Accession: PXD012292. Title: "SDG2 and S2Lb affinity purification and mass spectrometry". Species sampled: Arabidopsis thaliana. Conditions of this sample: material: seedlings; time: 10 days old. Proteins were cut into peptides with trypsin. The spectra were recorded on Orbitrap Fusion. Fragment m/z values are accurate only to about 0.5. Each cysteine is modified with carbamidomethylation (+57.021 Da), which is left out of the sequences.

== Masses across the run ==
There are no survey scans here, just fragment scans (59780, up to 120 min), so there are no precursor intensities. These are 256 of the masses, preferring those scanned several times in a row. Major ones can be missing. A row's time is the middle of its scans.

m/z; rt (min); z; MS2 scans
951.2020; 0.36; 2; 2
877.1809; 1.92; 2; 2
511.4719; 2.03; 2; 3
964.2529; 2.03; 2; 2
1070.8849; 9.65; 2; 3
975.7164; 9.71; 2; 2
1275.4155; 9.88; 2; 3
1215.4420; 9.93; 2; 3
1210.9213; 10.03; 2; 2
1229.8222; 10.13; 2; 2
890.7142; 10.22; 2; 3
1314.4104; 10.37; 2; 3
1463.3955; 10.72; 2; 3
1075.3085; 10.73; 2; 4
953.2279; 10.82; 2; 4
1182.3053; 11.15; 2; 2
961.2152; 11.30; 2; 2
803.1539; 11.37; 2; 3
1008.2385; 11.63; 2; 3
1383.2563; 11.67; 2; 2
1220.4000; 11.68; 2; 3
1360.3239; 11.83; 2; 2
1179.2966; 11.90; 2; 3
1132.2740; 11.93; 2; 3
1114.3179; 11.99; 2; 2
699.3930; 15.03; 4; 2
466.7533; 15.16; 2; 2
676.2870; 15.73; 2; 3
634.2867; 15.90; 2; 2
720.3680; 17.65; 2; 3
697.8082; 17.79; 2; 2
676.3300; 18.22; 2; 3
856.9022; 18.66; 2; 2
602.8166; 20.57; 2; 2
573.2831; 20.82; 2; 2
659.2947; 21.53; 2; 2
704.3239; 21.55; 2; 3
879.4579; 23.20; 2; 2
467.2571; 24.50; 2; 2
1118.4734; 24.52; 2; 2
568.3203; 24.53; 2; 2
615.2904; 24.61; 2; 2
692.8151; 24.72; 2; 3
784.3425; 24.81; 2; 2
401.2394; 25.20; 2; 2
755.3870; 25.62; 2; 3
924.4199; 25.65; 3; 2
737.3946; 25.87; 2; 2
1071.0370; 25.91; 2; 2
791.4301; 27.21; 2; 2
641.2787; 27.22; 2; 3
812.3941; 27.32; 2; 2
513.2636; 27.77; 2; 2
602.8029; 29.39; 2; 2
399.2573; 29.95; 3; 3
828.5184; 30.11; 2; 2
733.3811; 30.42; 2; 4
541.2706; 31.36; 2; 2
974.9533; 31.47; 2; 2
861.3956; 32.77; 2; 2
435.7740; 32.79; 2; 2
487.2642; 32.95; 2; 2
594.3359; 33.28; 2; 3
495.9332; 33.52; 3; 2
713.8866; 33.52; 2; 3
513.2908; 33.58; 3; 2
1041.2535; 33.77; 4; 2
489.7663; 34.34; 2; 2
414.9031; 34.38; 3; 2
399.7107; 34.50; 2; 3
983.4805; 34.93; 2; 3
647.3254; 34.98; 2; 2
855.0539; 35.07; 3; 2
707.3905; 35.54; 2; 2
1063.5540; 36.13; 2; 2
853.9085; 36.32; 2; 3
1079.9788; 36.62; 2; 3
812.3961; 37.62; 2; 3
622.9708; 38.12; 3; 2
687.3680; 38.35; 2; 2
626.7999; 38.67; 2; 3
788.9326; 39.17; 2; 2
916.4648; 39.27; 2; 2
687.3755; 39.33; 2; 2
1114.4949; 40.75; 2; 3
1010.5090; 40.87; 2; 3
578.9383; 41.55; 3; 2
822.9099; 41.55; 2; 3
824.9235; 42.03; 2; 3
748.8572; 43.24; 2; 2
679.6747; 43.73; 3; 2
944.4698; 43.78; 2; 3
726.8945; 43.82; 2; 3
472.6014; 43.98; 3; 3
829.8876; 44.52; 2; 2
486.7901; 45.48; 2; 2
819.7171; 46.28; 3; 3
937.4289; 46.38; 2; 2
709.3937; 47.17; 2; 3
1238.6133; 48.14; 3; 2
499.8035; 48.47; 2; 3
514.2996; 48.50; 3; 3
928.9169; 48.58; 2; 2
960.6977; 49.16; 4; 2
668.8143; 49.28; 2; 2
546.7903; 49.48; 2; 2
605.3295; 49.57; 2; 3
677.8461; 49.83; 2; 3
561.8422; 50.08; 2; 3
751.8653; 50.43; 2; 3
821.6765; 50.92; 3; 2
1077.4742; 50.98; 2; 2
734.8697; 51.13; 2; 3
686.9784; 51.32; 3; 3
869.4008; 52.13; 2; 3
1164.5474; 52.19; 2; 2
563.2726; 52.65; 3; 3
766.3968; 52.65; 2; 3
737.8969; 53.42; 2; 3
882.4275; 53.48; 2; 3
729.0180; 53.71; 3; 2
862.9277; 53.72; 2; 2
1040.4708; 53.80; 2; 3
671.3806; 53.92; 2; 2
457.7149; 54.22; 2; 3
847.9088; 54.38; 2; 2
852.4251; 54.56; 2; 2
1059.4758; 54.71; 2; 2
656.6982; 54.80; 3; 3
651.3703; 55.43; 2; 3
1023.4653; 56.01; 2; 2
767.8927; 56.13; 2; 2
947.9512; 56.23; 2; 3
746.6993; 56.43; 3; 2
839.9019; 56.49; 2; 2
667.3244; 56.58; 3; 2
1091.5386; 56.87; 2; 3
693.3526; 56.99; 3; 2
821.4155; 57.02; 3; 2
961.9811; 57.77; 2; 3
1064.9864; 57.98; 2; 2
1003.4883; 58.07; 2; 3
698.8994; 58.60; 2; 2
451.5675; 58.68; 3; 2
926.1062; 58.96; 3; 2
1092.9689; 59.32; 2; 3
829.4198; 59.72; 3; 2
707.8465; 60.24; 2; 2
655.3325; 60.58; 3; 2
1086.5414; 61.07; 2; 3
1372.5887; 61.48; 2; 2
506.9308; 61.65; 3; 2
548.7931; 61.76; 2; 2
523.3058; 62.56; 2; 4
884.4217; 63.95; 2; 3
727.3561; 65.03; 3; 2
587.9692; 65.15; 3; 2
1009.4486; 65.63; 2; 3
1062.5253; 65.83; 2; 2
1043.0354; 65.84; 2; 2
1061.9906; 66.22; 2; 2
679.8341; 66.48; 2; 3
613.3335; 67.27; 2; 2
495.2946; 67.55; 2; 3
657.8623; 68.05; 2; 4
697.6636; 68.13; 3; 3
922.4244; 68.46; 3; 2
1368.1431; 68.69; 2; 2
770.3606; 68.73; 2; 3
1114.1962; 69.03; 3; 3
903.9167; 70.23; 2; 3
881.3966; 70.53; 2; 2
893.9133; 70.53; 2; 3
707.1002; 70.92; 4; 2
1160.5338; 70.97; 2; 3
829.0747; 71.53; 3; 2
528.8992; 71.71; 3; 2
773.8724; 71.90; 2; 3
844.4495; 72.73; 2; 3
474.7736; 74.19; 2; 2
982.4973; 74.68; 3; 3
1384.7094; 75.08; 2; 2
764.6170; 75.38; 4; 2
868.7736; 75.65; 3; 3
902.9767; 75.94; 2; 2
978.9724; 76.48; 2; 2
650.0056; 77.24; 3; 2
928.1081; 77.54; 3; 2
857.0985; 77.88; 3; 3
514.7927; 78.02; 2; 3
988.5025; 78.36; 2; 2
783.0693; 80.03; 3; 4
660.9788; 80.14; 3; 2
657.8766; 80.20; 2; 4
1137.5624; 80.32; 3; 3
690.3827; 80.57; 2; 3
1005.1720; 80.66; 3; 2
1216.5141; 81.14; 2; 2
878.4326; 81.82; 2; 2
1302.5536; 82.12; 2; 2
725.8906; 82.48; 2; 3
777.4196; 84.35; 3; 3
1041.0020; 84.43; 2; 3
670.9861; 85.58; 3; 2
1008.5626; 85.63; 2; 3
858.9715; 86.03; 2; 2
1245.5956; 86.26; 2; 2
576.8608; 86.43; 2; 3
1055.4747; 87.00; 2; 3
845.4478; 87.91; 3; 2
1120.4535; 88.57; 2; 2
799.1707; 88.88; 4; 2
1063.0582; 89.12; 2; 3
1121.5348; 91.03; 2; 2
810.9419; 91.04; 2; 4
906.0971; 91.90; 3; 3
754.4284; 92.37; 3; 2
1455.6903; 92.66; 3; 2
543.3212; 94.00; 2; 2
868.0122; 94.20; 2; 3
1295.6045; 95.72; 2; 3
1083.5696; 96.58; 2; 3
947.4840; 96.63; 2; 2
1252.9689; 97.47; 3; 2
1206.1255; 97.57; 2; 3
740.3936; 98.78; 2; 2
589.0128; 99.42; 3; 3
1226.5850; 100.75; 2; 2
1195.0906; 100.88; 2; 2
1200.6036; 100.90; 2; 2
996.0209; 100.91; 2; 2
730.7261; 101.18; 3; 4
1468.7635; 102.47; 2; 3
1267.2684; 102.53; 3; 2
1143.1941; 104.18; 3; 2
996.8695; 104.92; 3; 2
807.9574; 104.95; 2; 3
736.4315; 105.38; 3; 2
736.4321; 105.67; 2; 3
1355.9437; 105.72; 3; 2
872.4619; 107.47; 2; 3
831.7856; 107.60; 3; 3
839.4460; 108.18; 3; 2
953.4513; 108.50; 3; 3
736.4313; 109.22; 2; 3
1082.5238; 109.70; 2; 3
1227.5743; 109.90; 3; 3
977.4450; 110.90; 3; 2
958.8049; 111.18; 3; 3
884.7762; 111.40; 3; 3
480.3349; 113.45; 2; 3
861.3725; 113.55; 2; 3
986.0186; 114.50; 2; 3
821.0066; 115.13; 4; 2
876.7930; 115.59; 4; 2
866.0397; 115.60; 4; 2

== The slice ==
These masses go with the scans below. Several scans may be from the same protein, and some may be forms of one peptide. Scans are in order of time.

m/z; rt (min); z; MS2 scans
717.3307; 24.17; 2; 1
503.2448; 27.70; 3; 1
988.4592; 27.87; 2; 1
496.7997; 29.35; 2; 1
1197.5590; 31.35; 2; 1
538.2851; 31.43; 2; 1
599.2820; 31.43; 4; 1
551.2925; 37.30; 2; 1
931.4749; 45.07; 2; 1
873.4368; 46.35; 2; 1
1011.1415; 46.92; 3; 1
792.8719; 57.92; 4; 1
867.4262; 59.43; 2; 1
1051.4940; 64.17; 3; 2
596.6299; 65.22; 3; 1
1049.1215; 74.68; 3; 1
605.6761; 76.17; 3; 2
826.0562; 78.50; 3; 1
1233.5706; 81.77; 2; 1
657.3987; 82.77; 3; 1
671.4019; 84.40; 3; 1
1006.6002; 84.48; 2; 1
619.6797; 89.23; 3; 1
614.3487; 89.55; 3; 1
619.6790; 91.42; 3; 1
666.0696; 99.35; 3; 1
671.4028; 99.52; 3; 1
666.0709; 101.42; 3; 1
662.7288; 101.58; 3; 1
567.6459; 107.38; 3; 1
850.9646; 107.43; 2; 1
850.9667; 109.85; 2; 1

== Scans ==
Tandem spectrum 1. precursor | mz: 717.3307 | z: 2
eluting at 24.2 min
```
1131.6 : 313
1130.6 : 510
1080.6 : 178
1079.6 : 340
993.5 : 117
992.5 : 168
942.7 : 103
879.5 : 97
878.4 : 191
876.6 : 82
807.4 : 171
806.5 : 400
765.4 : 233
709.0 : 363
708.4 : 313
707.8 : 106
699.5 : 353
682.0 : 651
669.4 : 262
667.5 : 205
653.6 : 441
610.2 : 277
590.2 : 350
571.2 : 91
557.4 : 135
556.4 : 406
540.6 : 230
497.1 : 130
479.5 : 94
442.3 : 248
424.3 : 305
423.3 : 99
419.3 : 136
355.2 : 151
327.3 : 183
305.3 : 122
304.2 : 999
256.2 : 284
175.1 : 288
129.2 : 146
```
Annotation:
ion	m/z
y_1	175.1
b_3	256.2
y_2	304.2
a_4	327.3
b_4	355.2
y_3	419.3
b_5-18	424.3
b_5	442.3
y_7^2	497.1
y_8^2	540.6
y_4	556.4
y_4 isotope	557.4
y_9^2	590.2
y_5	669.4
parent-18^2	708.4
b_7	765.4
y_6	806.5
y_6 isotope	807.4
b_8	878.4
b_8 isotope	879.5
y_7	992.5
y_7 isotope	993.5
y_8	1079.6
y_8 isotope	1080.6
b_10	1130.6
b_10 isotope	1131.6
Putative peptide: [+26.0157]-GGDVSWHIHDER [fairly high, 90%]

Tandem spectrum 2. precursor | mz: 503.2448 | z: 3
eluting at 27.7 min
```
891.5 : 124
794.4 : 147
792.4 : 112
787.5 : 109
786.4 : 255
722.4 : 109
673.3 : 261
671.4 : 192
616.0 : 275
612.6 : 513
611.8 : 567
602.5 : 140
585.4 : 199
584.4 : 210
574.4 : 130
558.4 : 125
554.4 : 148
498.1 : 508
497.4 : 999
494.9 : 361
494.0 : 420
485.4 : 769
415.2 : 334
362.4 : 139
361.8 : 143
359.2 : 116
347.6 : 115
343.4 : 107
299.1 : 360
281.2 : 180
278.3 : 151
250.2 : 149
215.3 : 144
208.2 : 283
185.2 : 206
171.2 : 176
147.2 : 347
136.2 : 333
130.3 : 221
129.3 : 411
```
Annotation:
ion	m/z
y_1-18	129.3
y_1	147.2
y_3^2	208.2
y_2	278.3
b_6^2	361.8
y_3	415.2
parent-18^3	497.4
y_8^2	498.1
y_9^2	554.4
y_10^2	611.8
b_10^2	616.0
y_5	673.3
b_6	722.4
y_6	786.4
y_6 isotope	787.5
Putative peptide: [+42.0106]-DKDLAHIEEHMK [low, 60%]

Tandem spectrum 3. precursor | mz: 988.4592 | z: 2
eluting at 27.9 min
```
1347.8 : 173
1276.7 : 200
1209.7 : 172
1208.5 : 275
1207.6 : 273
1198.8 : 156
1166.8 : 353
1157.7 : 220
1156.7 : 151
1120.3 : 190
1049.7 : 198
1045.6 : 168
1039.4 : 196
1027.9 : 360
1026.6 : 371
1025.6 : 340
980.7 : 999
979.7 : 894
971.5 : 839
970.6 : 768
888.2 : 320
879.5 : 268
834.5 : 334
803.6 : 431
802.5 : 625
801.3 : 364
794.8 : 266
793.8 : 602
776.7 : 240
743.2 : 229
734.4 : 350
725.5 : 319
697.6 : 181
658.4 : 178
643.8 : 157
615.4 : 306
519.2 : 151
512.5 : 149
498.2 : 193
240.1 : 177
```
Annotation:
ion	m/z
b_5-18	498.2
b_12^2	643.8
a_8 or y_7-18	801.3
parent-18^2	979.7
b_11	1157.7
y_11	1276.7
y_12	1347.8
Putative peptide: EGVTEIAEAEKENNEGEK [low, 60%]

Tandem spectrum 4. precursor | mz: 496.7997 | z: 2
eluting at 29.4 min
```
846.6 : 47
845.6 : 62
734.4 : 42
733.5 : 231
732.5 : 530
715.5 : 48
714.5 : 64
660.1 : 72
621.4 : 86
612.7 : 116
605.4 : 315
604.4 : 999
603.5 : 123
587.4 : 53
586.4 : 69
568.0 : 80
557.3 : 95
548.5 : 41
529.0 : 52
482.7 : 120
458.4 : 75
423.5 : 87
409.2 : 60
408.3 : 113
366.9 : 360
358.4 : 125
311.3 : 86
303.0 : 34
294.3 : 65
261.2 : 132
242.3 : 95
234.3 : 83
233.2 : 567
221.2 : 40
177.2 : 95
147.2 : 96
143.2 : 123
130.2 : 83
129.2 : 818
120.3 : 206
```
Annotation:
ion	m/z
y_1-18	129.2
y_1	147.2
a_2	233.2
b_2	261.2
y_2	294.3
y_5^2	303.0
y_6^2	366.9
y_3	408.3
y_7^2	423.5
a_4	458.4
y_5-18	586.4
y_5	604.4
y_5 isotope	605.4
y_6-18	714.5
y_6	732.5
y_6 isotope	733.5
y_7	845.6
b_7	846.6
Putative peptide: FLKPVNFK [fairly high, 90%]

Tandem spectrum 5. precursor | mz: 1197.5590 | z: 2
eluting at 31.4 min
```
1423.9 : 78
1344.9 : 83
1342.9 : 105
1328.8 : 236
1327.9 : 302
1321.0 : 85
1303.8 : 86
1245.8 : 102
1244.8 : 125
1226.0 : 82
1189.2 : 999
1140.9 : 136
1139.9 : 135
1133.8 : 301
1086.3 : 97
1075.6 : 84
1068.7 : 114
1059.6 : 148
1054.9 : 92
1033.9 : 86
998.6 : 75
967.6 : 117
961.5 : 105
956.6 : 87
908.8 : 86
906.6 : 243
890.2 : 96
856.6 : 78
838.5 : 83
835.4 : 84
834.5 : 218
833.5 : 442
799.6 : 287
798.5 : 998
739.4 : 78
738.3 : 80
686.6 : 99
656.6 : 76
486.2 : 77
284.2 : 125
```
Annotation:
ion	m/z
y_2	284.2
y_4	486.2
y_6	738.3
b_20^2	998.6
b_12-18	1075.6
Putative peptide: DGTISVASAFSGHQQAVHDSDHK [fairly high, 90%]

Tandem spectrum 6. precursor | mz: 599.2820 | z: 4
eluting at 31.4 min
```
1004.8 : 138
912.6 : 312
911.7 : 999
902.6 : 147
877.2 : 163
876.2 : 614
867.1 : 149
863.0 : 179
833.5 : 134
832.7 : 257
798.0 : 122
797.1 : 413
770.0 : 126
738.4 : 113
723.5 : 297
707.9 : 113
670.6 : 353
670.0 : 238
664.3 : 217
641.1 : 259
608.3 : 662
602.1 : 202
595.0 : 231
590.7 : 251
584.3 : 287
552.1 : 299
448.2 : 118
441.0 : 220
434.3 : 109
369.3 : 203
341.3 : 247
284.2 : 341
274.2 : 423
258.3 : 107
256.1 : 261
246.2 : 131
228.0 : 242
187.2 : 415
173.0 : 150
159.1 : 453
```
Annotation:
ion	m/z
b_2	173.0
a_3	246.2
b_3-18	256.1
b_3	274.2
y_2	284.2
b_4-18	369.3
y_16^3 or y_5-17	584.3
parent-18^4	595.0
y_17^3	608.3
y_18^3	641.1
y_20^3	707.9
y_13^2	723.5
y_6	738.4
y_14^2	797.1
y_15^2	832.7
y_16-18^2	867.1
y_16^2	876.2
y_17-18^2	902.6
y_17^2	911.7
y_19^2	1004.8
Putative peptide: DGTISVASAFSGHQQAVHDSDHK [high, 99%]

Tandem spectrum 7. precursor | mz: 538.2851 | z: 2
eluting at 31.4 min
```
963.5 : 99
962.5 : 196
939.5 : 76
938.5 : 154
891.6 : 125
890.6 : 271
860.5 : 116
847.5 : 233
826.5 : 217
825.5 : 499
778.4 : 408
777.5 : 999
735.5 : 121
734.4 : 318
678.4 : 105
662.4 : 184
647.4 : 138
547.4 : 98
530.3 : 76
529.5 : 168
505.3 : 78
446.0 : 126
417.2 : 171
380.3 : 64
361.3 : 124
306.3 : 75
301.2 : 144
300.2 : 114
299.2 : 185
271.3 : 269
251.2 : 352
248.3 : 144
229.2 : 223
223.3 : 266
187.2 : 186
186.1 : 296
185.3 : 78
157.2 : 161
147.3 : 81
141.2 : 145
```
Annotation:
ion	m/z
y_1	147.3
b_3	186.1
y_2	248.3
a_4	271.3
b_4	299.2
y_3	361.3
y_7-18^2	380.3
y_8^2	446.0
parent-18^2	529.5
y_5	547.4
y_6	662.4
y_7	777.5
y_7 isotope	778.4
y_8	890.6
y_8 isotope	891.6
Putative peptide: GGAIDDSVITK [high, 99%]

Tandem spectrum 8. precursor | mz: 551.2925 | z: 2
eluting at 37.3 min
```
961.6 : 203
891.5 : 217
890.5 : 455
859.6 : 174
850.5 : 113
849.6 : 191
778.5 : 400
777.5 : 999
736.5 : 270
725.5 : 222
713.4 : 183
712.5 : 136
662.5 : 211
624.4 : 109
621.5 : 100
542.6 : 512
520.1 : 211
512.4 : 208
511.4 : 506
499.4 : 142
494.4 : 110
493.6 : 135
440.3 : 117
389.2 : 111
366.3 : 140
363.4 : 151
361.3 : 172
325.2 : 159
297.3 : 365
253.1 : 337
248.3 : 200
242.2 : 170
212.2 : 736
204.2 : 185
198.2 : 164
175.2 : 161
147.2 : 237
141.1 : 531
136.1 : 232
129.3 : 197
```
Against scan 7, the neutral mass is about 26.01 Da heavier. Recurring here: that scan's y_1, y_2, y_3, y_6, y_7 and y_8. Shifted by that mass: scan 7's b_3 to 212.2, b_4 to 325.2.
Annotation:
ion	m/z
y_1-18	129.3
b_2	141.1
y_1	147.2
b_3	212.2
y_2	248.3
a_4	297.3
b_4	325.2
y_3	361.3
y_7^2	389.2
b_5	440.3
parent-18^2	542.6
b_7-18	624.4
y_6	662.5
a_8	713.4
y_7	777.5
y_7 isotope	778.5
y_8	890.5
y_8 isotope	891.5
y_9	961.6
Putative peptide: [+26.0157]-GGAIDDSVITK [fairly high, 85%]

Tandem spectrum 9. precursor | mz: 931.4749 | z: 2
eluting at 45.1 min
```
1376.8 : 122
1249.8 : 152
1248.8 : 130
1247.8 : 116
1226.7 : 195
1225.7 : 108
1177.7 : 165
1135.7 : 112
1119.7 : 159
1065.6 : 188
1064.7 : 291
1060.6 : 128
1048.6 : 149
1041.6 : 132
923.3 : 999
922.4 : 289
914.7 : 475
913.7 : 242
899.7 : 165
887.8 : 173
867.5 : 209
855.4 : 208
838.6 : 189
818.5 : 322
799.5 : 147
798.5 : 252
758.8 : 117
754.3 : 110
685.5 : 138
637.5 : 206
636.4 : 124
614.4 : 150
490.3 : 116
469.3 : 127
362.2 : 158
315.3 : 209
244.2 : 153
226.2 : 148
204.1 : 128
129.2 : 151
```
Annotation:
ion	m/z
y_1-18	129.2
b_3	315.3
y_3	362.2
b_5-17	469.3
y_4	490.3
b_7	614.4
y_5	637.5
b_8	685.5
b_9	798.5
b_9 isotope	799.5
y_17^2	867.5
parent-18^2	922.4
y_9	1064.7
y_9 isotope	1065.6
y_10	1177.7
b_13	1225.7
y_11	1248.8
y_13	1376.8
Putative peptide: KADGNGAAIAEQVFQNTK [high, 99%]

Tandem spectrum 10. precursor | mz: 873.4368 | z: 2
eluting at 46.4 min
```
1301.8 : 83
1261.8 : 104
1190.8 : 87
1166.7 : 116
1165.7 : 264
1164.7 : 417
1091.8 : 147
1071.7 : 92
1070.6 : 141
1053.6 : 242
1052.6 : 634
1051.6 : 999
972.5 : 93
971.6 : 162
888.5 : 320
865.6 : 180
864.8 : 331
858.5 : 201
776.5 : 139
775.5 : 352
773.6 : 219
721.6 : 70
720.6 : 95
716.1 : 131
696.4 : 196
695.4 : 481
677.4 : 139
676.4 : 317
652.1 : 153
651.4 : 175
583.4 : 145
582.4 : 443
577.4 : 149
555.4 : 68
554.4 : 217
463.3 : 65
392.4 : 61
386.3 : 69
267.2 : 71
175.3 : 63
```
Annotation:
ion	m/z
y_1	175.3
y_3	392.4
y_4	463.3
a_5	554.4
y_5	577.4
b_5	582.4
b_5 isotope	583.4
y_11^2	651.4
y_6	676.4
b_6	695.4
b_6 isotope	696.4
y_12^2	716.1
y_13^2	773.6
y_7	775.5
y_7 isotope	776.5
b_7	858.5
parent-18^2	864.8
y_8	888.5
b_8	971.6
b_8 isotope	972.5
y_9	1051.6
y_9 isotope	1052.6
b_9	1070.6
b_9 isotope	1071.7
y_10	1164.7
y_10 isotope	1165.7
y_11	1301.8
Putative peptide: VTDEHIYLVVNAGCR [high, 99%]

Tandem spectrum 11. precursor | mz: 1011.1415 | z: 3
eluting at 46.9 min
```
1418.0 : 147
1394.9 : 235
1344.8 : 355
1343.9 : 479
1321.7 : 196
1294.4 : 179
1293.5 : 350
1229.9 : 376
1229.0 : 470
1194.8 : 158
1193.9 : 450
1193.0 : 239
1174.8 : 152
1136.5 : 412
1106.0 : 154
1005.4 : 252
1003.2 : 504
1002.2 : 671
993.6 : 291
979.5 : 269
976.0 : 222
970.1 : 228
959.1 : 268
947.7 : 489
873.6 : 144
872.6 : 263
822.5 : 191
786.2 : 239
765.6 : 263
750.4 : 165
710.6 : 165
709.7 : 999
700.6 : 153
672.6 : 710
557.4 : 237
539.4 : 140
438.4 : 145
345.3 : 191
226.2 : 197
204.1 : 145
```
Annotation:
ion	m/z
y_2	204.1
b_3-18	226.2
b_4	345.3
b_6-18	557.4
y_16^2	822.5
y_19^2	979.5
parent-18^3	1005.4
y_22^2	1136.5
b_24^2	1193.0
y_23^2	1193.9
y_24^2	1229.0
y_25^2 or b_26^2	1293.5
y_26^2	1343.9
y_27^2	1394.9
Putative peptide: GSVTTEANGEQNVTLGEPN[+0.9840]LDADAEADKGK [low, 50%]; else GSVTTEANGEQN[+0.9840]VTLGEPNLDADAEADKGK [very low, 15%]; else GSVTTEAN[+0.9840]GEQNVTLGEPNLDADAEADKGK [very low, 10%]
These differ only in where the modification sits.

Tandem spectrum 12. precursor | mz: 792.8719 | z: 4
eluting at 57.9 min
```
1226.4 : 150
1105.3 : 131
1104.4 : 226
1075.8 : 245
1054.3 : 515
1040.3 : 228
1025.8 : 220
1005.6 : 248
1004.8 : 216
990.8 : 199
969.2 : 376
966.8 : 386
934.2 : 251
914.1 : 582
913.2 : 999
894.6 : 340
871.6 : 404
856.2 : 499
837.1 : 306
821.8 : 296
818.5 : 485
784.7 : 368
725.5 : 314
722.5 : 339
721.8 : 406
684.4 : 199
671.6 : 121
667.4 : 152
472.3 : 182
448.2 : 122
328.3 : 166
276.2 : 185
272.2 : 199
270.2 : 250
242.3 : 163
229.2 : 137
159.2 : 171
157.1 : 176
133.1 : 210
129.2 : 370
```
Annotation:
ion	m/z
a_2 or y_1-18	129.2
b_2	157.1
y_2-18	242.3
b_3	272.2
y_23^3	837.1
y_24^3	856.2
y_25^3	894.6
y_26^3	913.2
y_16^2	934.2
y_27^3	966.8
y_17^2	990.8
y_28^3 or y_8	1004.8
y_18^2	1040.3
y_19^2	1075.8
y_20^2	1104.4
y_22^2	1226.4
Putative peptide: GVDCGDGGPFGAVIVHNNEVVASCHNM[+15.9949]VLK [fairly high, 90%]

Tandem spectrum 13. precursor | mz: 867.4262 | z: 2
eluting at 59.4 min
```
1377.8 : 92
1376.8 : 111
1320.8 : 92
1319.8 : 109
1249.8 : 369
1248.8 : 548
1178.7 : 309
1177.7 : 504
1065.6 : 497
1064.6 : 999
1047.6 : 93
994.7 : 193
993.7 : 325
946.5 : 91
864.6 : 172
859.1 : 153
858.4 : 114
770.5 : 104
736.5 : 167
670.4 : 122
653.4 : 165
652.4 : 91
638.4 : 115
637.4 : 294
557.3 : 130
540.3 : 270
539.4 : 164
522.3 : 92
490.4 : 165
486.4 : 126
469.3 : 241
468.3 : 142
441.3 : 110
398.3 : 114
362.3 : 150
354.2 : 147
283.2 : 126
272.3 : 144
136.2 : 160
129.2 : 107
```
Compared with scan 9, the neutral mass is about 128.10 Da lighter. The peaks in common include that scan's y_3, y_4, y_5, y_9, y_10, y_11 and y_13. Moved by the same mass: that scan's b_7 to 486.4 (b_6 here), b_8 to 557.3 (b_7 here), b_9 to 670.4 (b_8 here).
Annotation:
ion	m/z
y_1-18	129.2
y_3	362.3
b_5-17	398.3
b_6-18	468.3
b_6-17	469.3
b_6	486.4
y_4	490.4
b_7-18	539.4
b_7-17	540.3
b_7	557.3
y_5	637.4
y_5 isotope	638.4
b_8-18	652.4
b_8-17	653.4
b_8	670.4
y_6	736.5
parent-18^2	858.4
y_7	864.6
y_8	993.7
y_8 isotope	994.7
y_9-17	1047.6
y_9	1064.6
y_9 isotope	1065.6
y_10	1177.7
y_10 isotope	1178.7
y_11	1248.8
y_11 isotope	1249.8
y_12	1319.8
y_12 isotope	1320.8
y_13	1376.8
y_13 isotope	1377.8
Putative peptide: ADGNGAAIAEQVFQNTK [high, 99%]

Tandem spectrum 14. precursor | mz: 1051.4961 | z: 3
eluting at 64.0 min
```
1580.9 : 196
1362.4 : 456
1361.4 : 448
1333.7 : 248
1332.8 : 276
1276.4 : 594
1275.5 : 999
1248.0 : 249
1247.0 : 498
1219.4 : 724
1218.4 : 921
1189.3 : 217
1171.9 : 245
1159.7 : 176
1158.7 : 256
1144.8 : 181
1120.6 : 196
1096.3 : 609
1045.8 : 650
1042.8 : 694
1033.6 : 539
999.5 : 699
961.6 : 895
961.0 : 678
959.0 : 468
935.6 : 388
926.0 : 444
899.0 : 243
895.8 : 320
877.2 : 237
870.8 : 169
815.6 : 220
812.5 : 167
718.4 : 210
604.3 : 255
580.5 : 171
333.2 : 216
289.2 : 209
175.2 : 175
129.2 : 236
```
Compared with scan 12, the neutral mass is about 15.99 Da lighter. Moved by the same mass, divided by the ion's charge: scan 12's y_16^2 to 926.0, y_20^2 to 1096.3, y_22^2 to 1218.4, y_27^3 to 961.6.
Annotation:
ion	m/z
a_2 or y_1-18	129.2
b_6 or y_5	604.3
b_8	718.4
y_22^3	812.5
b_9	815.6
y_16^2	926.0
y_27^3	961.6
y_28^3	999.5
parent-18^3	1045.8
y_20^2	1096.3
y_10	1158.7
y_10 isotope	1159.7
b_13	1189.3
y_22^2	1218.4
y_23^2	1247.0
y_24^2 or b_25^2	1275.5
y_25^2	1332.8
y_26^2	1361.4
Putative peptide: GVDCGDGGPFGAVIVHNNEVVASCHNMVLK [fairly high, 90%]

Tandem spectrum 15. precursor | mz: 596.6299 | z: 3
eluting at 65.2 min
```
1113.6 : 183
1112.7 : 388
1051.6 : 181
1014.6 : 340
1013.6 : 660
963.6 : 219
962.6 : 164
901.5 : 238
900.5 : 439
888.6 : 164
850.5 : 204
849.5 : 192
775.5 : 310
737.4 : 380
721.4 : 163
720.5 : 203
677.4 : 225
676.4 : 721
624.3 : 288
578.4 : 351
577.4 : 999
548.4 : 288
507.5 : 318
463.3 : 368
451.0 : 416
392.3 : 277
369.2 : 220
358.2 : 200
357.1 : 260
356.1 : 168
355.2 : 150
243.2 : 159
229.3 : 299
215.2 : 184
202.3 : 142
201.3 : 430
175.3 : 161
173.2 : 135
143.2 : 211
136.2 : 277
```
Compared with scan 10, this peptide measures about 42.01 Da heavier. Shared peaks include scan 10's y_1, y_3, y_4, y_5, y_6, y_7, y_8 and y_9. Shifted by that mass: that scan's b_5 to 624.3, b_6 to 737.4, b_7 to 900.5, b_8 to 1013.6, b_9 to 1112.7.
Annotation:
ion	m/z
imm Y	136.2
y_1	175.3
a_2	215.2
b_2	243.2
b_6^2	369.2
y_3	392.3
b_7^2	451.0
y_4	463.3
b_8^2	507.5
y_5	577.4
y_5 isotope	578.4
b_5	624.3
y_6	676.4
y_6 isotope	677.4
b_6	737.4
y_7	775.5
y_8	888.6
b_7	900.5
b_7 isotope	901.5
b_8	1013.6
b_8 isotope	1014.6
y_9	1051.6
b_9	1112.7
b_9 isotope	1113.6
Putative peptide: [+42.0106]-VTDEHIYLVVNAGCR [medium, 80%]

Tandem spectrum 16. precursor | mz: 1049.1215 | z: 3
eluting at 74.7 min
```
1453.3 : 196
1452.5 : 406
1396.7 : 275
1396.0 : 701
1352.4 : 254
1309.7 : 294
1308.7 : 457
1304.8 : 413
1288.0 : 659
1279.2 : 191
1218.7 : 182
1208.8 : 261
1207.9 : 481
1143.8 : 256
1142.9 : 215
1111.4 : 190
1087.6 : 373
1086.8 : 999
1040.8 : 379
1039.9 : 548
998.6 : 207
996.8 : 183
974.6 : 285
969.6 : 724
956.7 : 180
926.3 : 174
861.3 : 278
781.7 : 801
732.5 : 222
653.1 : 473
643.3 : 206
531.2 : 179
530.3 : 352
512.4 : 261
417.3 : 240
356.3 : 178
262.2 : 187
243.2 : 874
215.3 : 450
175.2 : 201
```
Annotation:
ion	m/z
y_1	175.2
a_2	215.3
b_2	243.2
y_2	262.2
b_3	356.3
y_4	512.4
y_11^2	653.1
b_6	732.5
y_13^2	781.7
b_7	861.3
y_15^2	926.3
b_8-18	956.7
y_16^2	969.6
b_8	974.6
y_18^2	1086.8
y_19^2	1142.9
y_20^2 or y_10	1207.9
y_21^2	1288.0
y_11	1304.8
b_22-18^2	1308.7
y_22^2	1352.4
y_23^2	1396.0
y_24^2	1452.5
Putative peptide: IELSECEIYASCEPCPM[+15.9949]CFGAIHLSR [high, 99%]

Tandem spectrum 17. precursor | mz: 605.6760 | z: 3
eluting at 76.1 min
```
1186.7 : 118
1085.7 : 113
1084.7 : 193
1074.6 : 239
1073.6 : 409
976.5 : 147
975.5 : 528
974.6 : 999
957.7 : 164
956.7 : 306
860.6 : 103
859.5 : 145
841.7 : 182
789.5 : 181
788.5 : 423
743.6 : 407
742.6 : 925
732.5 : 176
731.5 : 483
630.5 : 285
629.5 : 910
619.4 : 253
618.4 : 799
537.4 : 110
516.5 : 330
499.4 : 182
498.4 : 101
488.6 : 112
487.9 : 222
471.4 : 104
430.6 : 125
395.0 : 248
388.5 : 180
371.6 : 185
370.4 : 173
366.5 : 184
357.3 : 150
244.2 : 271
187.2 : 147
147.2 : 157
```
Annotation:
ion	m/z
y_1	147.2
b_3	357.3
b_7^2	366.5
y_3-18	370.4
y_3	388.5
b_8^2	395.0
b_9^2	430.6
b_5	471.4
b_10^2	487.9
y_4-18	498.4
y_4-17	499.4
y_4	516.5
b_11^2	537.4
b_6	618.4
b_6 isotope	619.4
y_5	629.5
y_5 isotope	630.5
b_7	731.5
b_7 isotope	732.5
y_6	742.6
y_6 isotope	743.6
b_8	788.5
b_8 isotope	789.5
y_7	841.7
b_9	859.5
b_9 isotope	860.6
y_8	956.7
y_8 isotope	957.7
b_10	974.6
b_10 isotope	975.5
b_11	1073.6
b_11 isotope	1074.6
y_10	1084.7
y_10 isotope	1085.7
b_12	1186.7
Putative peptide: RAEGGFLGADVILQQLK [high, 99%]

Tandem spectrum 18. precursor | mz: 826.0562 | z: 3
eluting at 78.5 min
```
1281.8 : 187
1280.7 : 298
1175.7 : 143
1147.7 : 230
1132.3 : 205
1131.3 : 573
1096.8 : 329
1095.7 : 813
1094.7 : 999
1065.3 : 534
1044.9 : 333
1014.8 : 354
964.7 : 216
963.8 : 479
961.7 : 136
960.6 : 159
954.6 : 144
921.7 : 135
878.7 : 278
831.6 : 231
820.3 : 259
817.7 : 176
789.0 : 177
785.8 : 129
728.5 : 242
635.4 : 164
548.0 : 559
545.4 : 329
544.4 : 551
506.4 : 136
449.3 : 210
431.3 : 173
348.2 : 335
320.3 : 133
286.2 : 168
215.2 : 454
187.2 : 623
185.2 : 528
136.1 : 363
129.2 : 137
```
Annotation:
ion	m/z
y_1-18	129.2
imm Y	136.1
b_2	185.2
a_3	320.3
b_3	348.2
b_4-18	431.3
b_4	449.3
b_5	506.4
y_5	545.4
y_10^2	548.0
b_6	635.4
b_15-18^2	789.0
parent-18^3	820.3
y_17^2	921.7
b_9	954.6
y_19^2	1014.8
y_20^2	1065.3
y_10	1094.7
y_10 isotope	1095.7
y_12	1280.7
y_12 isotope	1281.8
Putative peptide: [+26.0157]-TGYTGEDGFEISVPDEHAVDLAK [low, 40%]

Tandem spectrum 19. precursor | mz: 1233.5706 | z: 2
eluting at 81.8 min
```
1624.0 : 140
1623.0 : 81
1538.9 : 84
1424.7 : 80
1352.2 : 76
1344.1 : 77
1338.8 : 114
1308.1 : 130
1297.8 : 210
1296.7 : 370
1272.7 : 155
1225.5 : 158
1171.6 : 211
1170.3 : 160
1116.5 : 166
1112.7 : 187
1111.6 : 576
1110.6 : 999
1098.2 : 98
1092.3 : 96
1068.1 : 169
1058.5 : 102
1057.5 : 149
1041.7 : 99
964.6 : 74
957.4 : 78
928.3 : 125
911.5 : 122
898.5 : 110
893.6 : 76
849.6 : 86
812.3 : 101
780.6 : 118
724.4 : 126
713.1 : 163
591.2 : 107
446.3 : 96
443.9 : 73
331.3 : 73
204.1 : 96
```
Annotation:
ion	m/z
y_3	331.3
y_4	446.3
b_7	724.4
y_8	898.5
b_9	928.3
b_10	1057.5
b_10 isotope	1058.5
y_10	1110.6
y_10 isotope	1111.6
y_12	1296.7
y_12 isotope	1297.8
b_13-18	1338.8
y_14	1538.9
Putative peptide: TGYTGEDGFEISVPDEH[+15.9949]AVDLAK [very low, 35%]

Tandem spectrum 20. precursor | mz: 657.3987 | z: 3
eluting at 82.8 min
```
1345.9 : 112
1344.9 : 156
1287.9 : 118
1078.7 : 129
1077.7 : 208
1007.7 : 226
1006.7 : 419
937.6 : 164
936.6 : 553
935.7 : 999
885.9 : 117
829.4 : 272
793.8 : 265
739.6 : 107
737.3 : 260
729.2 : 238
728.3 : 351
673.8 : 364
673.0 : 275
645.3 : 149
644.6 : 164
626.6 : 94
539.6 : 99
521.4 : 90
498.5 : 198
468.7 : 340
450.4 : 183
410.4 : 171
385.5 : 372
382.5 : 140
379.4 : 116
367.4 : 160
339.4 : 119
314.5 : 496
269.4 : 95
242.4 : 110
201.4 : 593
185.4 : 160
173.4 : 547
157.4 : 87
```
Annotation:
ion	m/z
a_2	173.4
b_2	201.4
b_4-18	367.4
b_4	385.5
y_8^2	468.7
b_5 or y_4	498.5
y_10^2	539.6
y_5 or b_6	626.6
y_12^2	644.6
y_13^2 or b_14^2	673.0
b_15-18^2 or y_14-18^2	728.3
y_14^2 or b_15^2	737.3
y_6	739.6
y_15^2	793.8
y_16^2	829.4
y_17^2	885.9
y_8	935.7
y_8 isotope	936.6
y_9	1006.7
y_9 isotope	1007.7
y_10	1077.7
y_10 isotope	1078.7
y_12	1287.9
y_13 or b_14	1344.9
Putative peptide: SLLALQGPLAAPVLQHLTK [high, 99%]

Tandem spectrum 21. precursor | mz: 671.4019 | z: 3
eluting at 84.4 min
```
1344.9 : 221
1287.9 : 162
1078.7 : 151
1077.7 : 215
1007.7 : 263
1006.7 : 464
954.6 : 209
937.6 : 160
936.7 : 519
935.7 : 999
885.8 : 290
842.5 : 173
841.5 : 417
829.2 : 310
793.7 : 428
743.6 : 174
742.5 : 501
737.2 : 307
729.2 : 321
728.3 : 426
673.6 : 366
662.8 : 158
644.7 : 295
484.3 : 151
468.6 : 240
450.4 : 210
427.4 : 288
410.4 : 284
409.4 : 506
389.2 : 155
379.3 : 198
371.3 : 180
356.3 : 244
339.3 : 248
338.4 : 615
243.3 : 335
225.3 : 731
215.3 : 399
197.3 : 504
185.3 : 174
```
Relative to scan 20, the neutral mass is about 42.01 Da heavier. Shared peaks include that scan's y_12, y_12^2, y_15^2, y_16^2 and y_17^2. Moved by the same mass: that scan's b_2 to 243.3, b_4 to 427.4.
Annotation:
ion	m/z
a_2	215.3
b_2-18	225.3
b_2	243.3
b_3-18	338.4
b_3	356.3
b_4-18	409.4
b_4	427.4
b_9^2 or y_8^2	468.6
y_12^2	644.7
y_14^2	737.2
y_15^2	793.7
y_16^2	829.2
y_17^2	885.8
y_8 or b_9	935.7
y_9 or b_10	1006.7
y_10 or b_11	1077.7
y_12	1287.9
y_13	1344.9
Putative peptide: [+42.0106]-SLLALQGPLAAPVLQHLTK [medium, 75%]

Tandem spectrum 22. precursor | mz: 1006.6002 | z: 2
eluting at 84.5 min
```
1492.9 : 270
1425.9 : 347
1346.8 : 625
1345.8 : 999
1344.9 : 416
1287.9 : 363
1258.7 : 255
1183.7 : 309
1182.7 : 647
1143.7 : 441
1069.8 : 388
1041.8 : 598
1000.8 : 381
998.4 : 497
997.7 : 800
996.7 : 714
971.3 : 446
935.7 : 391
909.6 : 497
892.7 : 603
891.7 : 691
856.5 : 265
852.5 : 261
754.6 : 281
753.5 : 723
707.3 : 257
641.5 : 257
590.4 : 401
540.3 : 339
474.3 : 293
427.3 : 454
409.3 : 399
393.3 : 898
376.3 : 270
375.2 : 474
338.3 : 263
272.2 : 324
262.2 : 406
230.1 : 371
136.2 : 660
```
Annotation:
ion	m/z
b_3-18	338.3
b_4-18	409.3
b_4	427.3
b_5	540.3
b_7-18	707.3
y_8 or b_9	935.7
parent-18^2	997.7
y_12	1287.9
y_13	1344.9
Putative peptide: [+42.0106]-SLLALQGPLAAPVLQHLTK [very low, 30%]

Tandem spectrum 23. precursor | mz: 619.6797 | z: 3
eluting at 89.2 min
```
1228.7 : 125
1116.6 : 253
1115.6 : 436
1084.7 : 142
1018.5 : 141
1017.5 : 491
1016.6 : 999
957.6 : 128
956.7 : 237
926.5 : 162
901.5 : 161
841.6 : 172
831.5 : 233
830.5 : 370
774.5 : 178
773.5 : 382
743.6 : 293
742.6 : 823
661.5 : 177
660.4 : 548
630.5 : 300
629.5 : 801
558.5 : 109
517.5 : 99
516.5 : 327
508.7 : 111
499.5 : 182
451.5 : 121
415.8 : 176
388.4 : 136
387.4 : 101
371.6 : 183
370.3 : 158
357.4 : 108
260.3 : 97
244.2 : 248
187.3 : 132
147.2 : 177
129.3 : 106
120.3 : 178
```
Annotation:
ion	m/z
imm F	120.3
y_1-18	129.3
y_1	147.2
y_2	260.3
y_3-18	370.3
b_7^2	387.4
y_3	388.4
b_8^2	415.8
b_9^2	451.5
y_4-17	499.5
b_10^2	508.7
y_4	516.5
y_4 isotope	517.5
b_11^2	558.5
y_5	629.5
y_5 isotope	630.5
b_6	660.4
b_6 isotope	661.5
y_6	742.6
y_6 isotope	743.6
b_7	773.5
b_7 isotope	774.5
b_8	830.5
b_8 isotope	831.5
y_7	841.6
b_9	901.5
y_8	956.7
y_8 isotope	957.6
b_10	1016.6
b_10 isotope	1017.5
y_10	1084.7
b_11	1115.6
b_11 isotope	1116.6
b_12	1228.7
Putative peptide: [+42.0106]-RAEGGFLGADVILQQLK [very low, 35%]

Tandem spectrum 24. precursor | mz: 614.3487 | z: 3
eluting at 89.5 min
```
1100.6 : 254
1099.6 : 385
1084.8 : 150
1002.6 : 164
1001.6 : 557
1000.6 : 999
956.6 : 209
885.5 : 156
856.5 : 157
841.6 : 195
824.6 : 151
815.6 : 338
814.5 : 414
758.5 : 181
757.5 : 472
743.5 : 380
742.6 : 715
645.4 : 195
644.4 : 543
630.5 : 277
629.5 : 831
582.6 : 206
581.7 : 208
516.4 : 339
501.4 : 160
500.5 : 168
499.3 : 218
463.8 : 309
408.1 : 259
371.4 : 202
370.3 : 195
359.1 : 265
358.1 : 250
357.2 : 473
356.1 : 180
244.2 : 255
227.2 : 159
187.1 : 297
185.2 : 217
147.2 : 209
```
Against scan 17, the neutral mass is about 26.02 Da heavier. The peaks in common include that scan's y_1, y_4, y_5, y_6, y_7, y_8 and y_10. Shifted by that mass, divided by the ion's charge: that scan's b_6 to 644.4, b_7 to 757.5, b_8 to 814.5, b_8^2 to 408.1, b_9 to 885.5.
Annotation:
ion	m/z
y_1	147.2
y_3-18	370.3
b_8^2	408.1
y_4-17	499.3
y_4	516.4
y_5	629.5
y_5 isotope	630.5
b_6	644.4
b_6 isotope	645.4
y_6	742.6
y_6 isotope	743.5
b_7	757.5
b_7 isotope	758.5
b_8	814.5
y_7-17	824.6
y_7	841.6
b_9	885.5
y_8	956.6
b_10	1000.6
b_10 isotope	1001.6
y_10	1084.8
b_11	1099.6
b_11 isotope	1100.6
Putative peptide: [+26.0157]-RAEGGFLGADVILQQLK [low, 55%]

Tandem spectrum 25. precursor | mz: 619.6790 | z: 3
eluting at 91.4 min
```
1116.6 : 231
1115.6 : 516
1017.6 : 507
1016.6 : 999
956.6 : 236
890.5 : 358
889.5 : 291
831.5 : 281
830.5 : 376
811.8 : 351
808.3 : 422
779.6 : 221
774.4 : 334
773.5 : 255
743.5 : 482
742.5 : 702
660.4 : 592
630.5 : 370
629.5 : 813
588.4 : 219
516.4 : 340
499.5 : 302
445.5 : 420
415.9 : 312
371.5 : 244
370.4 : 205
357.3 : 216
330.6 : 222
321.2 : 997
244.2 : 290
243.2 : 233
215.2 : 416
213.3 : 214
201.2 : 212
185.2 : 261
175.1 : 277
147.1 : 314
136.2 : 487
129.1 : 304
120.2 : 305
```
Compared with scan 17, the neutral mass is about 42.01 Da heavier. Recurring here: that scan's y_1, y_4, y_5, y_6 and y_8. Moved by the same mass, divided by the ion's charge: scan 17's b_6 to 660.4, b_7 to 773.5, b_8 to 830.5, b_8^2 to 415.9, b_10 to 1016.6.
Annotation:
ion	m/z
imm F	120.2
y_1-18	129.1
y_1	147.1
y_2-17	243.2
b_6^2	330.6
y_3-18	370.4
b_8^2	415.9
y_4	516.4
y_5	629.5
y_5 isotope	630.5
b_6	660.4
y_6	742.5
b_7	773.5
b_8	830.5
y_8	956.6
b_10	1016.6
b_10 isotope	1017.6
b_11	1115.6
b_11 isotope	1116.6
Putative peptide: [+42.0106]-RAEGGFLGADVILQQLK [low, 60%]

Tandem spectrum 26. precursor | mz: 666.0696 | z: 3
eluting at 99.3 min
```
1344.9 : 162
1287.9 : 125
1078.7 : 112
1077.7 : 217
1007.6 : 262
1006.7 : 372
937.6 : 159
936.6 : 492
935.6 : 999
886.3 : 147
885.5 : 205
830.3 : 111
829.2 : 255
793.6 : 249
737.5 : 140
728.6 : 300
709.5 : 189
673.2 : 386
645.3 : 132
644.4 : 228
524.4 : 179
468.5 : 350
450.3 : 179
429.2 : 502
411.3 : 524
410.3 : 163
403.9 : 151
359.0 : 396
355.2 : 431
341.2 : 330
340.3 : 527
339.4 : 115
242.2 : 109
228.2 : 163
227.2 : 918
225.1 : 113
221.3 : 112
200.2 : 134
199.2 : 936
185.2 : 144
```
Against scan 20, the neutral mass is about 26.01 Da heavier. Shared peaks include that scan's y_8^2, y_9, y_10, y_12, y_12^2, y_15^2, y_16^2 and y_17^2. Moved by the same mass: that scan's b_2 to 227.2, b_4 to 411.3.
Annotation:
ion	m/z
a_2	199.2
b_2	227.2
b_3	340.3
b_8^2	403.9
b_4	411.3
y_8^2	468.5
b_5	524.4
y_12^2	644.4
y_13^2	673.2
b_7	709.5
y_15^2	793.6
y_16^2	829.2
y_17^2	885.5
y_8	935.6
y_8 isotope	936.6
y_9	1006.7
y_9 isotope	1007.6
y_10	1077.7
y_10 isotope	1078.7
y_12	1287.9
y_13	1344.9
Putative peptide: [+26.0157]-SLLALQGPLAAPVLQHLTK [fairly high, 90%]

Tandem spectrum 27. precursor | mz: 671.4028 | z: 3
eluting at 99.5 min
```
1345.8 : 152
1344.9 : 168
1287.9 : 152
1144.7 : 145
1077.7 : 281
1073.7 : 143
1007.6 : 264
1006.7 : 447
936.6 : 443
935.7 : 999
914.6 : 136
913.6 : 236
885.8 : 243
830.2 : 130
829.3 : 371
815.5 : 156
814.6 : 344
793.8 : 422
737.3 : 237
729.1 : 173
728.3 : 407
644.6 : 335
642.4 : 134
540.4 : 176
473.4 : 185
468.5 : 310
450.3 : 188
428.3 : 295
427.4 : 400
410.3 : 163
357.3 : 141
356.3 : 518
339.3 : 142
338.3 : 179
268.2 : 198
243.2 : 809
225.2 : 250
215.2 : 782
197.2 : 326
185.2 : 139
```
Compared with scan 20, this peptide measures about 42.01 Da heavier. The peaks in common include that scan's y_12, y_12^2, y_15^2, y_16^2 and y_17^2. Moved by the same mass: scan 20's b_2 to 243.2, b_4 to 427.4.
Annotation:
ion	m/z
a_2	215.2
b_2-18	225.2
b_2	243.2
b_3-18	338.3
b_3	356.3
b_3 isotope	357.3
b_4-17	410.3
b_4	427.4
b_9^2	468.5
b_5	540.4
y_12^2	644.6
y_14^2	737.3
y_15^2	793.8
y_16^2	829.3
y_17^2	885.8
y_8 or b_9	935.7
y_9 or b_10	1006.7
y_10 or b_11	1077.7
y_12	1287.9
y_13	1344.9
y_13 isotope	1345.8
Putative peptide: [+42.0106]-SLLALQGPLAAPVLQHLTK [fairly high, 85%]

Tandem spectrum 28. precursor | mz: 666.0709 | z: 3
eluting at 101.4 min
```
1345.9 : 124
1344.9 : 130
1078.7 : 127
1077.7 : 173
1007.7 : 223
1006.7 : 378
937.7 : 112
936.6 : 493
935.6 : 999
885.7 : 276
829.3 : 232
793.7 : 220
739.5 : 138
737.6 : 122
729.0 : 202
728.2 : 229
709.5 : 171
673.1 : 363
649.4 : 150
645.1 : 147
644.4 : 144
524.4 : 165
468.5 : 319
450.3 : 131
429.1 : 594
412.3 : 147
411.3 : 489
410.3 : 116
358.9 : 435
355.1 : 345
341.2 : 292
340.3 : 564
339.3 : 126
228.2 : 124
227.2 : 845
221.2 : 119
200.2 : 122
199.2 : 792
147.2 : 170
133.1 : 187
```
The same precursor as scan 26, but 2 min later. The peaks in common include scan 26's y_9, y_10, y_12^2, y_13, y_13^2, y_15^2, y_16^2 and y_17^2.
Annotation:
ion	m/z
y_1	147.2
a_2	199.2
b_2	227.2
b_3	340.3
b_4	411.3
b_4 isotope	412.3
y_8^2	468.5
b_5	524.4
y_12^2	644.4
y_13^2	673.1
b_7	709.5
y_14-18^2	728.2
y_6	739.5
y_15^2	793.7
y_16^2	829.3
y_17^2	885.7
y_8	935.6
y_8 isotope	936.6
y_9	1006.7
y_9 isotope	1007.7
y_10	1077.7
y_10 isotope	1078.7
y_13	1344.9
y_13 isotope	1345.9
Putative peptide: [+26.0157]-SLLALQGPLAAPVLQHLTK [fairly high, 85%]

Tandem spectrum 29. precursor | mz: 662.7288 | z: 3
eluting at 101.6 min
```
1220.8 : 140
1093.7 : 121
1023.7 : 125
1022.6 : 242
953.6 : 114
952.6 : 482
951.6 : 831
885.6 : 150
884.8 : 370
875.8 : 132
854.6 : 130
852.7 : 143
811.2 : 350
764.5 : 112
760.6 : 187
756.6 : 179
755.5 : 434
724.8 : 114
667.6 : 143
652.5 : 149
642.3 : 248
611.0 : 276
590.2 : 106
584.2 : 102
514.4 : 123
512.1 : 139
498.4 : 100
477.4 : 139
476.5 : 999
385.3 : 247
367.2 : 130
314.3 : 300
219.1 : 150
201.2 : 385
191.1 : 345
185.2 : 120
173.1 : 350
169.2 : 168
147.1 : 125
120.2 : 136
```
Compared with scan 20, the neutral mass is about 15.99 Da heavier. The peaks in common include scan 20's b_2 and b_4. Shifted by that mass, divided by the ion's charge: that scan's y_6 to 755.5, y_8 to 951.6, y_8^2 to 476.5, y_9 to 1022.6, y_10 to 1093.7.
Annotation:
ion	m/z
y_1	147.1
a_2	173.1
b_2	201.2
b_3	314.3
b_4-18	367.2
b_4	385.3
y_8^2	476.5
b_5	498.4
y_9^2	512.1
y_4	514.4
y_5	642.3
y_12^2	652.5
y_6	755.5
y_6 isotope	756.6
y_7	854.6
y_17-18^2	884.8
y_8	951.6
y_8 isotope	952.6
y_9	1022.6
y_9 isotope	1023.7
y_10	1093.7
Putative peptide: SLLALQGPLAAPVLQH[+15.9949]LTK [medium, 70%]

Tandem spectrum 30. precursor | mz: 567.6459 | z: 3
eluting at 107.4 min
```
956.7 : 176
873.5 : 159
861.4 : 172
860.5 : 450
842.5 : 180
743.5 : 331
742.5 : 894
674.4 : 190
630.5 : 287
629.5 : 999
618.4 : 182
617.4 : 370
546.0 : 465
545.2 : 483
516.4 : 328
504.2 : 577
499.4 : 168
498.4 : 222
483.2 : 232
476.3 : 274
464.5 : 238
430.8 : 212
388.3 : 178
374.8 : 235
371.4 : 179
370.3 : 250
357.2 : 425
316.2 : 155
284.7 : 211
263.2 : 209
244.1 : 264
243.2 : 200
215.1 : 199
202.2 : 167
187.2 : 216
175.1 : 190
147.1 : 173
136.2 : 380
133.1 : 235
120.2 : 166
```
Against scan 17, the neutral mass is about 114.09 Da lighter. Recurring here: that scan's y_1, y_3, y_4, y_5, y_6 and y_8. Shifted by that mass: that scan's b_5 to 357.2 (b_4 here), b_6 to 504.2 (b_5 here), b_7 to 617.4 (b_6 here), b_8 to 674.4 (b_7 here), b_10 to 860.5 (b_9 here).
Annotation:
ion	m/z
imm F	120.2
y_1	147.1
b_2 or y_2-17	243.2
b_4	357.2
y_3-18	370.3
y_3	388.3
b_9^2	430.8
a_5	476.3
y_4-18	498.4
b_5	504.2
y_4	516.4
b_6	617.4
b_6 isotope	618.4
y_5	629.5
y_5 isotope	630.5
b_7	674.4
y_6	742.5
y_6 isotope	743.5
b_9	860.5
b_9 isotope	861.4
y_8	956.7
Putative peptide: [+42.0106]-AEGGFLGADVILQQLK [fairly high, 90%]

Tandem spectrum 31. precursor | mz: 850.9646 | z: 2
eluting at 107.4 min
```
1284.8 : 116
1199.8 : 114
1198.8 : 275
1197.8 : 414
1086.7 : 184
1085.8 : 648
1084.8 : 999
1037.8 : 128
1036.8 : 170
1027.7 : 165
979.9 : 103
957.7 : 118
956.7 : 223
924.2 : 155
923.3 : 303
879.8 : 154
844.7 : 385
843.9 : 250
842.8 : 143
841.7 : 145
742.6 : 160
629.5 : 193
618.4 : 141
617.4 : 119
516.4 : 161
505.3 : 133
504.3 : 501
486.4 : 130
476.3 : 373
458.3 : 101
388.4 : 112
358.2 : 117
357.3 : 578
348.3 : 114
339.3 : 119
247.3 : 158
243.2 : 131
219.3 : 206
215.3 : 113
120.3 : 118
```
The same neutral mass as scan 30, at another charge and at about the same time. Recurring here: scan 30's b_4, b_5, b_6, y_3, y_4, y_5, y_6 and y_8.
Annotation:
ion	m/z
imm F	120.3
a_2	215.3
b_2	243.2
b_4-18	339.3
b_4	357.3
b_4 isotope	358.2
y_3	388.4
a_5	476.3
b_5-18	486.4
b_5	504.3
b_5 isotope	505.3
y_4	516.4
b_6	617.4
y_5	629.5
y_6	742.6
y_7	841.7
y_8	956.7
y_8 isotope	957.7
y_9	1027.7
y_10	1084.8
y_10 isotope	1085.8
y_11	1197.8
y_11 isotope	1198.8
Putative peptide: [+42.0106]-AEGGFLGADVILQQLK [fairly high, 85%]

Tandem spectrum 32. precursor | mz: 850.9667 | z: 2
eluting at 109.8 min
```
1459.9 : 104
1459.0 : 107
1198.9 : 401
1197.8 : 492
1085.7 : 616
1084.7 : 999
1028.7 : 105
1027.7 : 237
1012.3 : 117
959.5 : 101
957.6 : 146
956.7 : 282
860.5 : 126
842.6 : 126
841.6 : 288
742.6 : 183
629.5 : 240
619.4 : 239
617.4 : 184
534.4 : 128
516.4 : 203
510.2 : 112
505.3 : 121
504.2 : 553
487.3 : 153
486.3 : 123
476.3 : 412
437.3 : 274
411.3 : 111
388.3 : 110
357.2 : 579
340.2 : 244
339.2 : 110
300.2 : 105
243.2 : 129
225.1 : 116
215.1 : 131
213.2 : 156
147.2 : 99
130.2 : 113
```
The same neutral mass as scan 30, at another charge, but 2 min later. Recurring here: that scan's b_6, b_9, y_1, y_3, y_4, y_5, y_6 and y_8.
Annotation:
ion	m/z
y_1-17	130.2
y_1	147.2
a_2	215.1
b_2-18	225.1
b_2	243.2
b_3	300.2
b_4-18	339.2
b_4-17	340.2
b_4	357.2
y_3	388.3
a_5	476.3
b_5-18	486.3
b_5-17	487.3
b_5	504.2
b_5 isotope	505.3
y_4	516.4
b_6	617.4
y_5	629.5
y_6	742.6
y_7	841.6
y_7 isotope	842.6
b_9	860.5
y_8	956.7
y_8 isotope	957.6
b_10	959.5
y_9	1027.7
y_9 isotope	1028.7
y_10	1084.7
y_10 isotope	1085.7
y_11	1197.8
y_11 isotope	1198.9
y_14	1459.0
y_14 isotope	1459.9
Putative peptide: [+42.0106]-AEGGFLGADVILQQLK [medium, 75%]

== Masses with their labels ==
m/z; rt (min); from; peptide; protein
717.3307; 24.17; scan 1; [+26.0157]-GGDVSWHIHDER; GDCST
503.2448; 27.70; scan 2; [+42.0106]-DKDLAHIEEHMK (uncertain); GDCST, if the peptide is right
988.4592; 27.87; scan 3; EGVTEIAEAEKENNEGEK (uncertain); MBD10, if the peptide is right
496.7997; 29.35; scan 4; FLKPVNFK; -
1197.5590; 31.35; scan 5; DGTISVASAFSGHQQAVHDSDHK; GSDA
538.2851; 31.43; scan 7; GGAIDDSVITK; GDCST
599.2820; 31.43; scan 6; DGTISVASAFSGHQQAVHDSDHK; GSDA
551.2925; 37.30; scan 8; [+26.0157]-GGAIDDSVITK; GDCST
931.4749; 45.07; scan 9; KADGNGAAIAEQVFQNTK; GSDA
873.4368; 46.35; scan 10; VTDEHIYLVVNAGCR; GDCST
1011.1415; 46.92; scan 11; GSVTTEANGEQNVTLGEPN[+0.9840]LDADAEADKGK (only a guess); MBD10, if the peptide is right
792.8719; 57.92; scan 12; GVDCGDGGPFGAVIVHNNEVVASCHNM[+15.9949]VLK; GSDA
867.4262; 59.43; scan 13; ADGNGAAIAEQVFQNTK; GSDA
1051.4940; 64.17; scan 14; GVDCGDGGPFGAVIVHNNEVVASCHNMVLK; GSDA
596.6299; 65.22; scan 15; [+42.0106]-VTDEHIYLVVNAGCR (uncertain); GDCST, if the peptide is right
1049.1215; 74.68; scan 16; IELSECEIYASCEPCPM[+15.9949]CFGAIHLSR; GSDA
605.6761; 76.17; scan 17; RAEGGFLGADVILQQLK; GDCST
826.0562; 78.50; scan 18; [+26.0157]-TGYTGEDGFEISVPDEHAVDLAK (only a guess); GDCST, if the peptide is right
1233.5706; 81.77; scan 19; TGYTGEDGFEISVPDEH[+15.9949]AVDLAK (only a guess); GDCST, if the peptide is right
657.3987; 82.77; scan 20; SLLALQGPLAAPVLQHLTK; GDCST
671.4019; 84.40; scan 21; [+42.0106]-SLLALQGPLAAPVLQHLTK (uncertain); GDCST, if the peptide is right
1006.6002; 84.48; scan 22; [+42.0106]-SLLALQGPLAAPVLQHLTK (only a guess); GDCST, if the peptide is right
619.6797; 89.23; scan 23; [+42.0106]-RAEGGFLGADVILQQLK (only a guess); GDCST, if the peptide is right
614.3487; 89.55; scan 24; [+26.0157]-RAEGGFLGADVILQQLK (uncertain); GDCST, if the peptide is right
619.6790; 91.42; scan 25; [+42.0106]-RAEGGFLGADVILQQLK (uncertain); GDCST, if the peptide is right
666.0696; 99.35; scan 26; [+26.0157]-SLLALQGPLAAPVLQHLTK; GDCST
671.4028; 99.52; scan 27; [+42.0106]-SLLALQGPLAAPVLQHLTK; GDCST
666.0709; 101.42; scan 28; [+26.0157]-SLLALQGPLAAPVLQHLTK; GDCST
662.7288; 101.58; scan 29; SLLALQGPLAAPVLQH[+15.9949]LTK (uncertain); GDCST, if the peptide is right
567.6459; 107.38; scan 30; [+42.0106]-AEGGFLGADVILQQLK; GDCST
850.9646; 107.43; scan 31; [+42.0106]-AEGGFLGADVILQQLK; GDCST
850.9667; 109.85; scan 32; [+42.0106]-AEGGFLGADVILQQLK (uncertain); GDCST, if the peptide is right

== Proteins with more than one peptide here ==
- Scans 1, 7, 8, 10, 17, 20, 26, 27, 28, 30 and 31: 6 peptides of Aminomethyltransferase, mitochondrial (GDCST, O65396). These scans cover residues 127-152, 170-200 and 302-318 of its 408 residues. Scans 2, 15, 18, 19, 21, 22, 23, 24, 25, 29 and 32 may belong here too.
- Scans 5, 6, 9, 12, 13, 14 and 16: 5 peptides of Guanosine deaminase (GSDA, Q94BU8). These scans cover residues 10-32, 44-73, 96-121 and 162-179 of its 185 residues.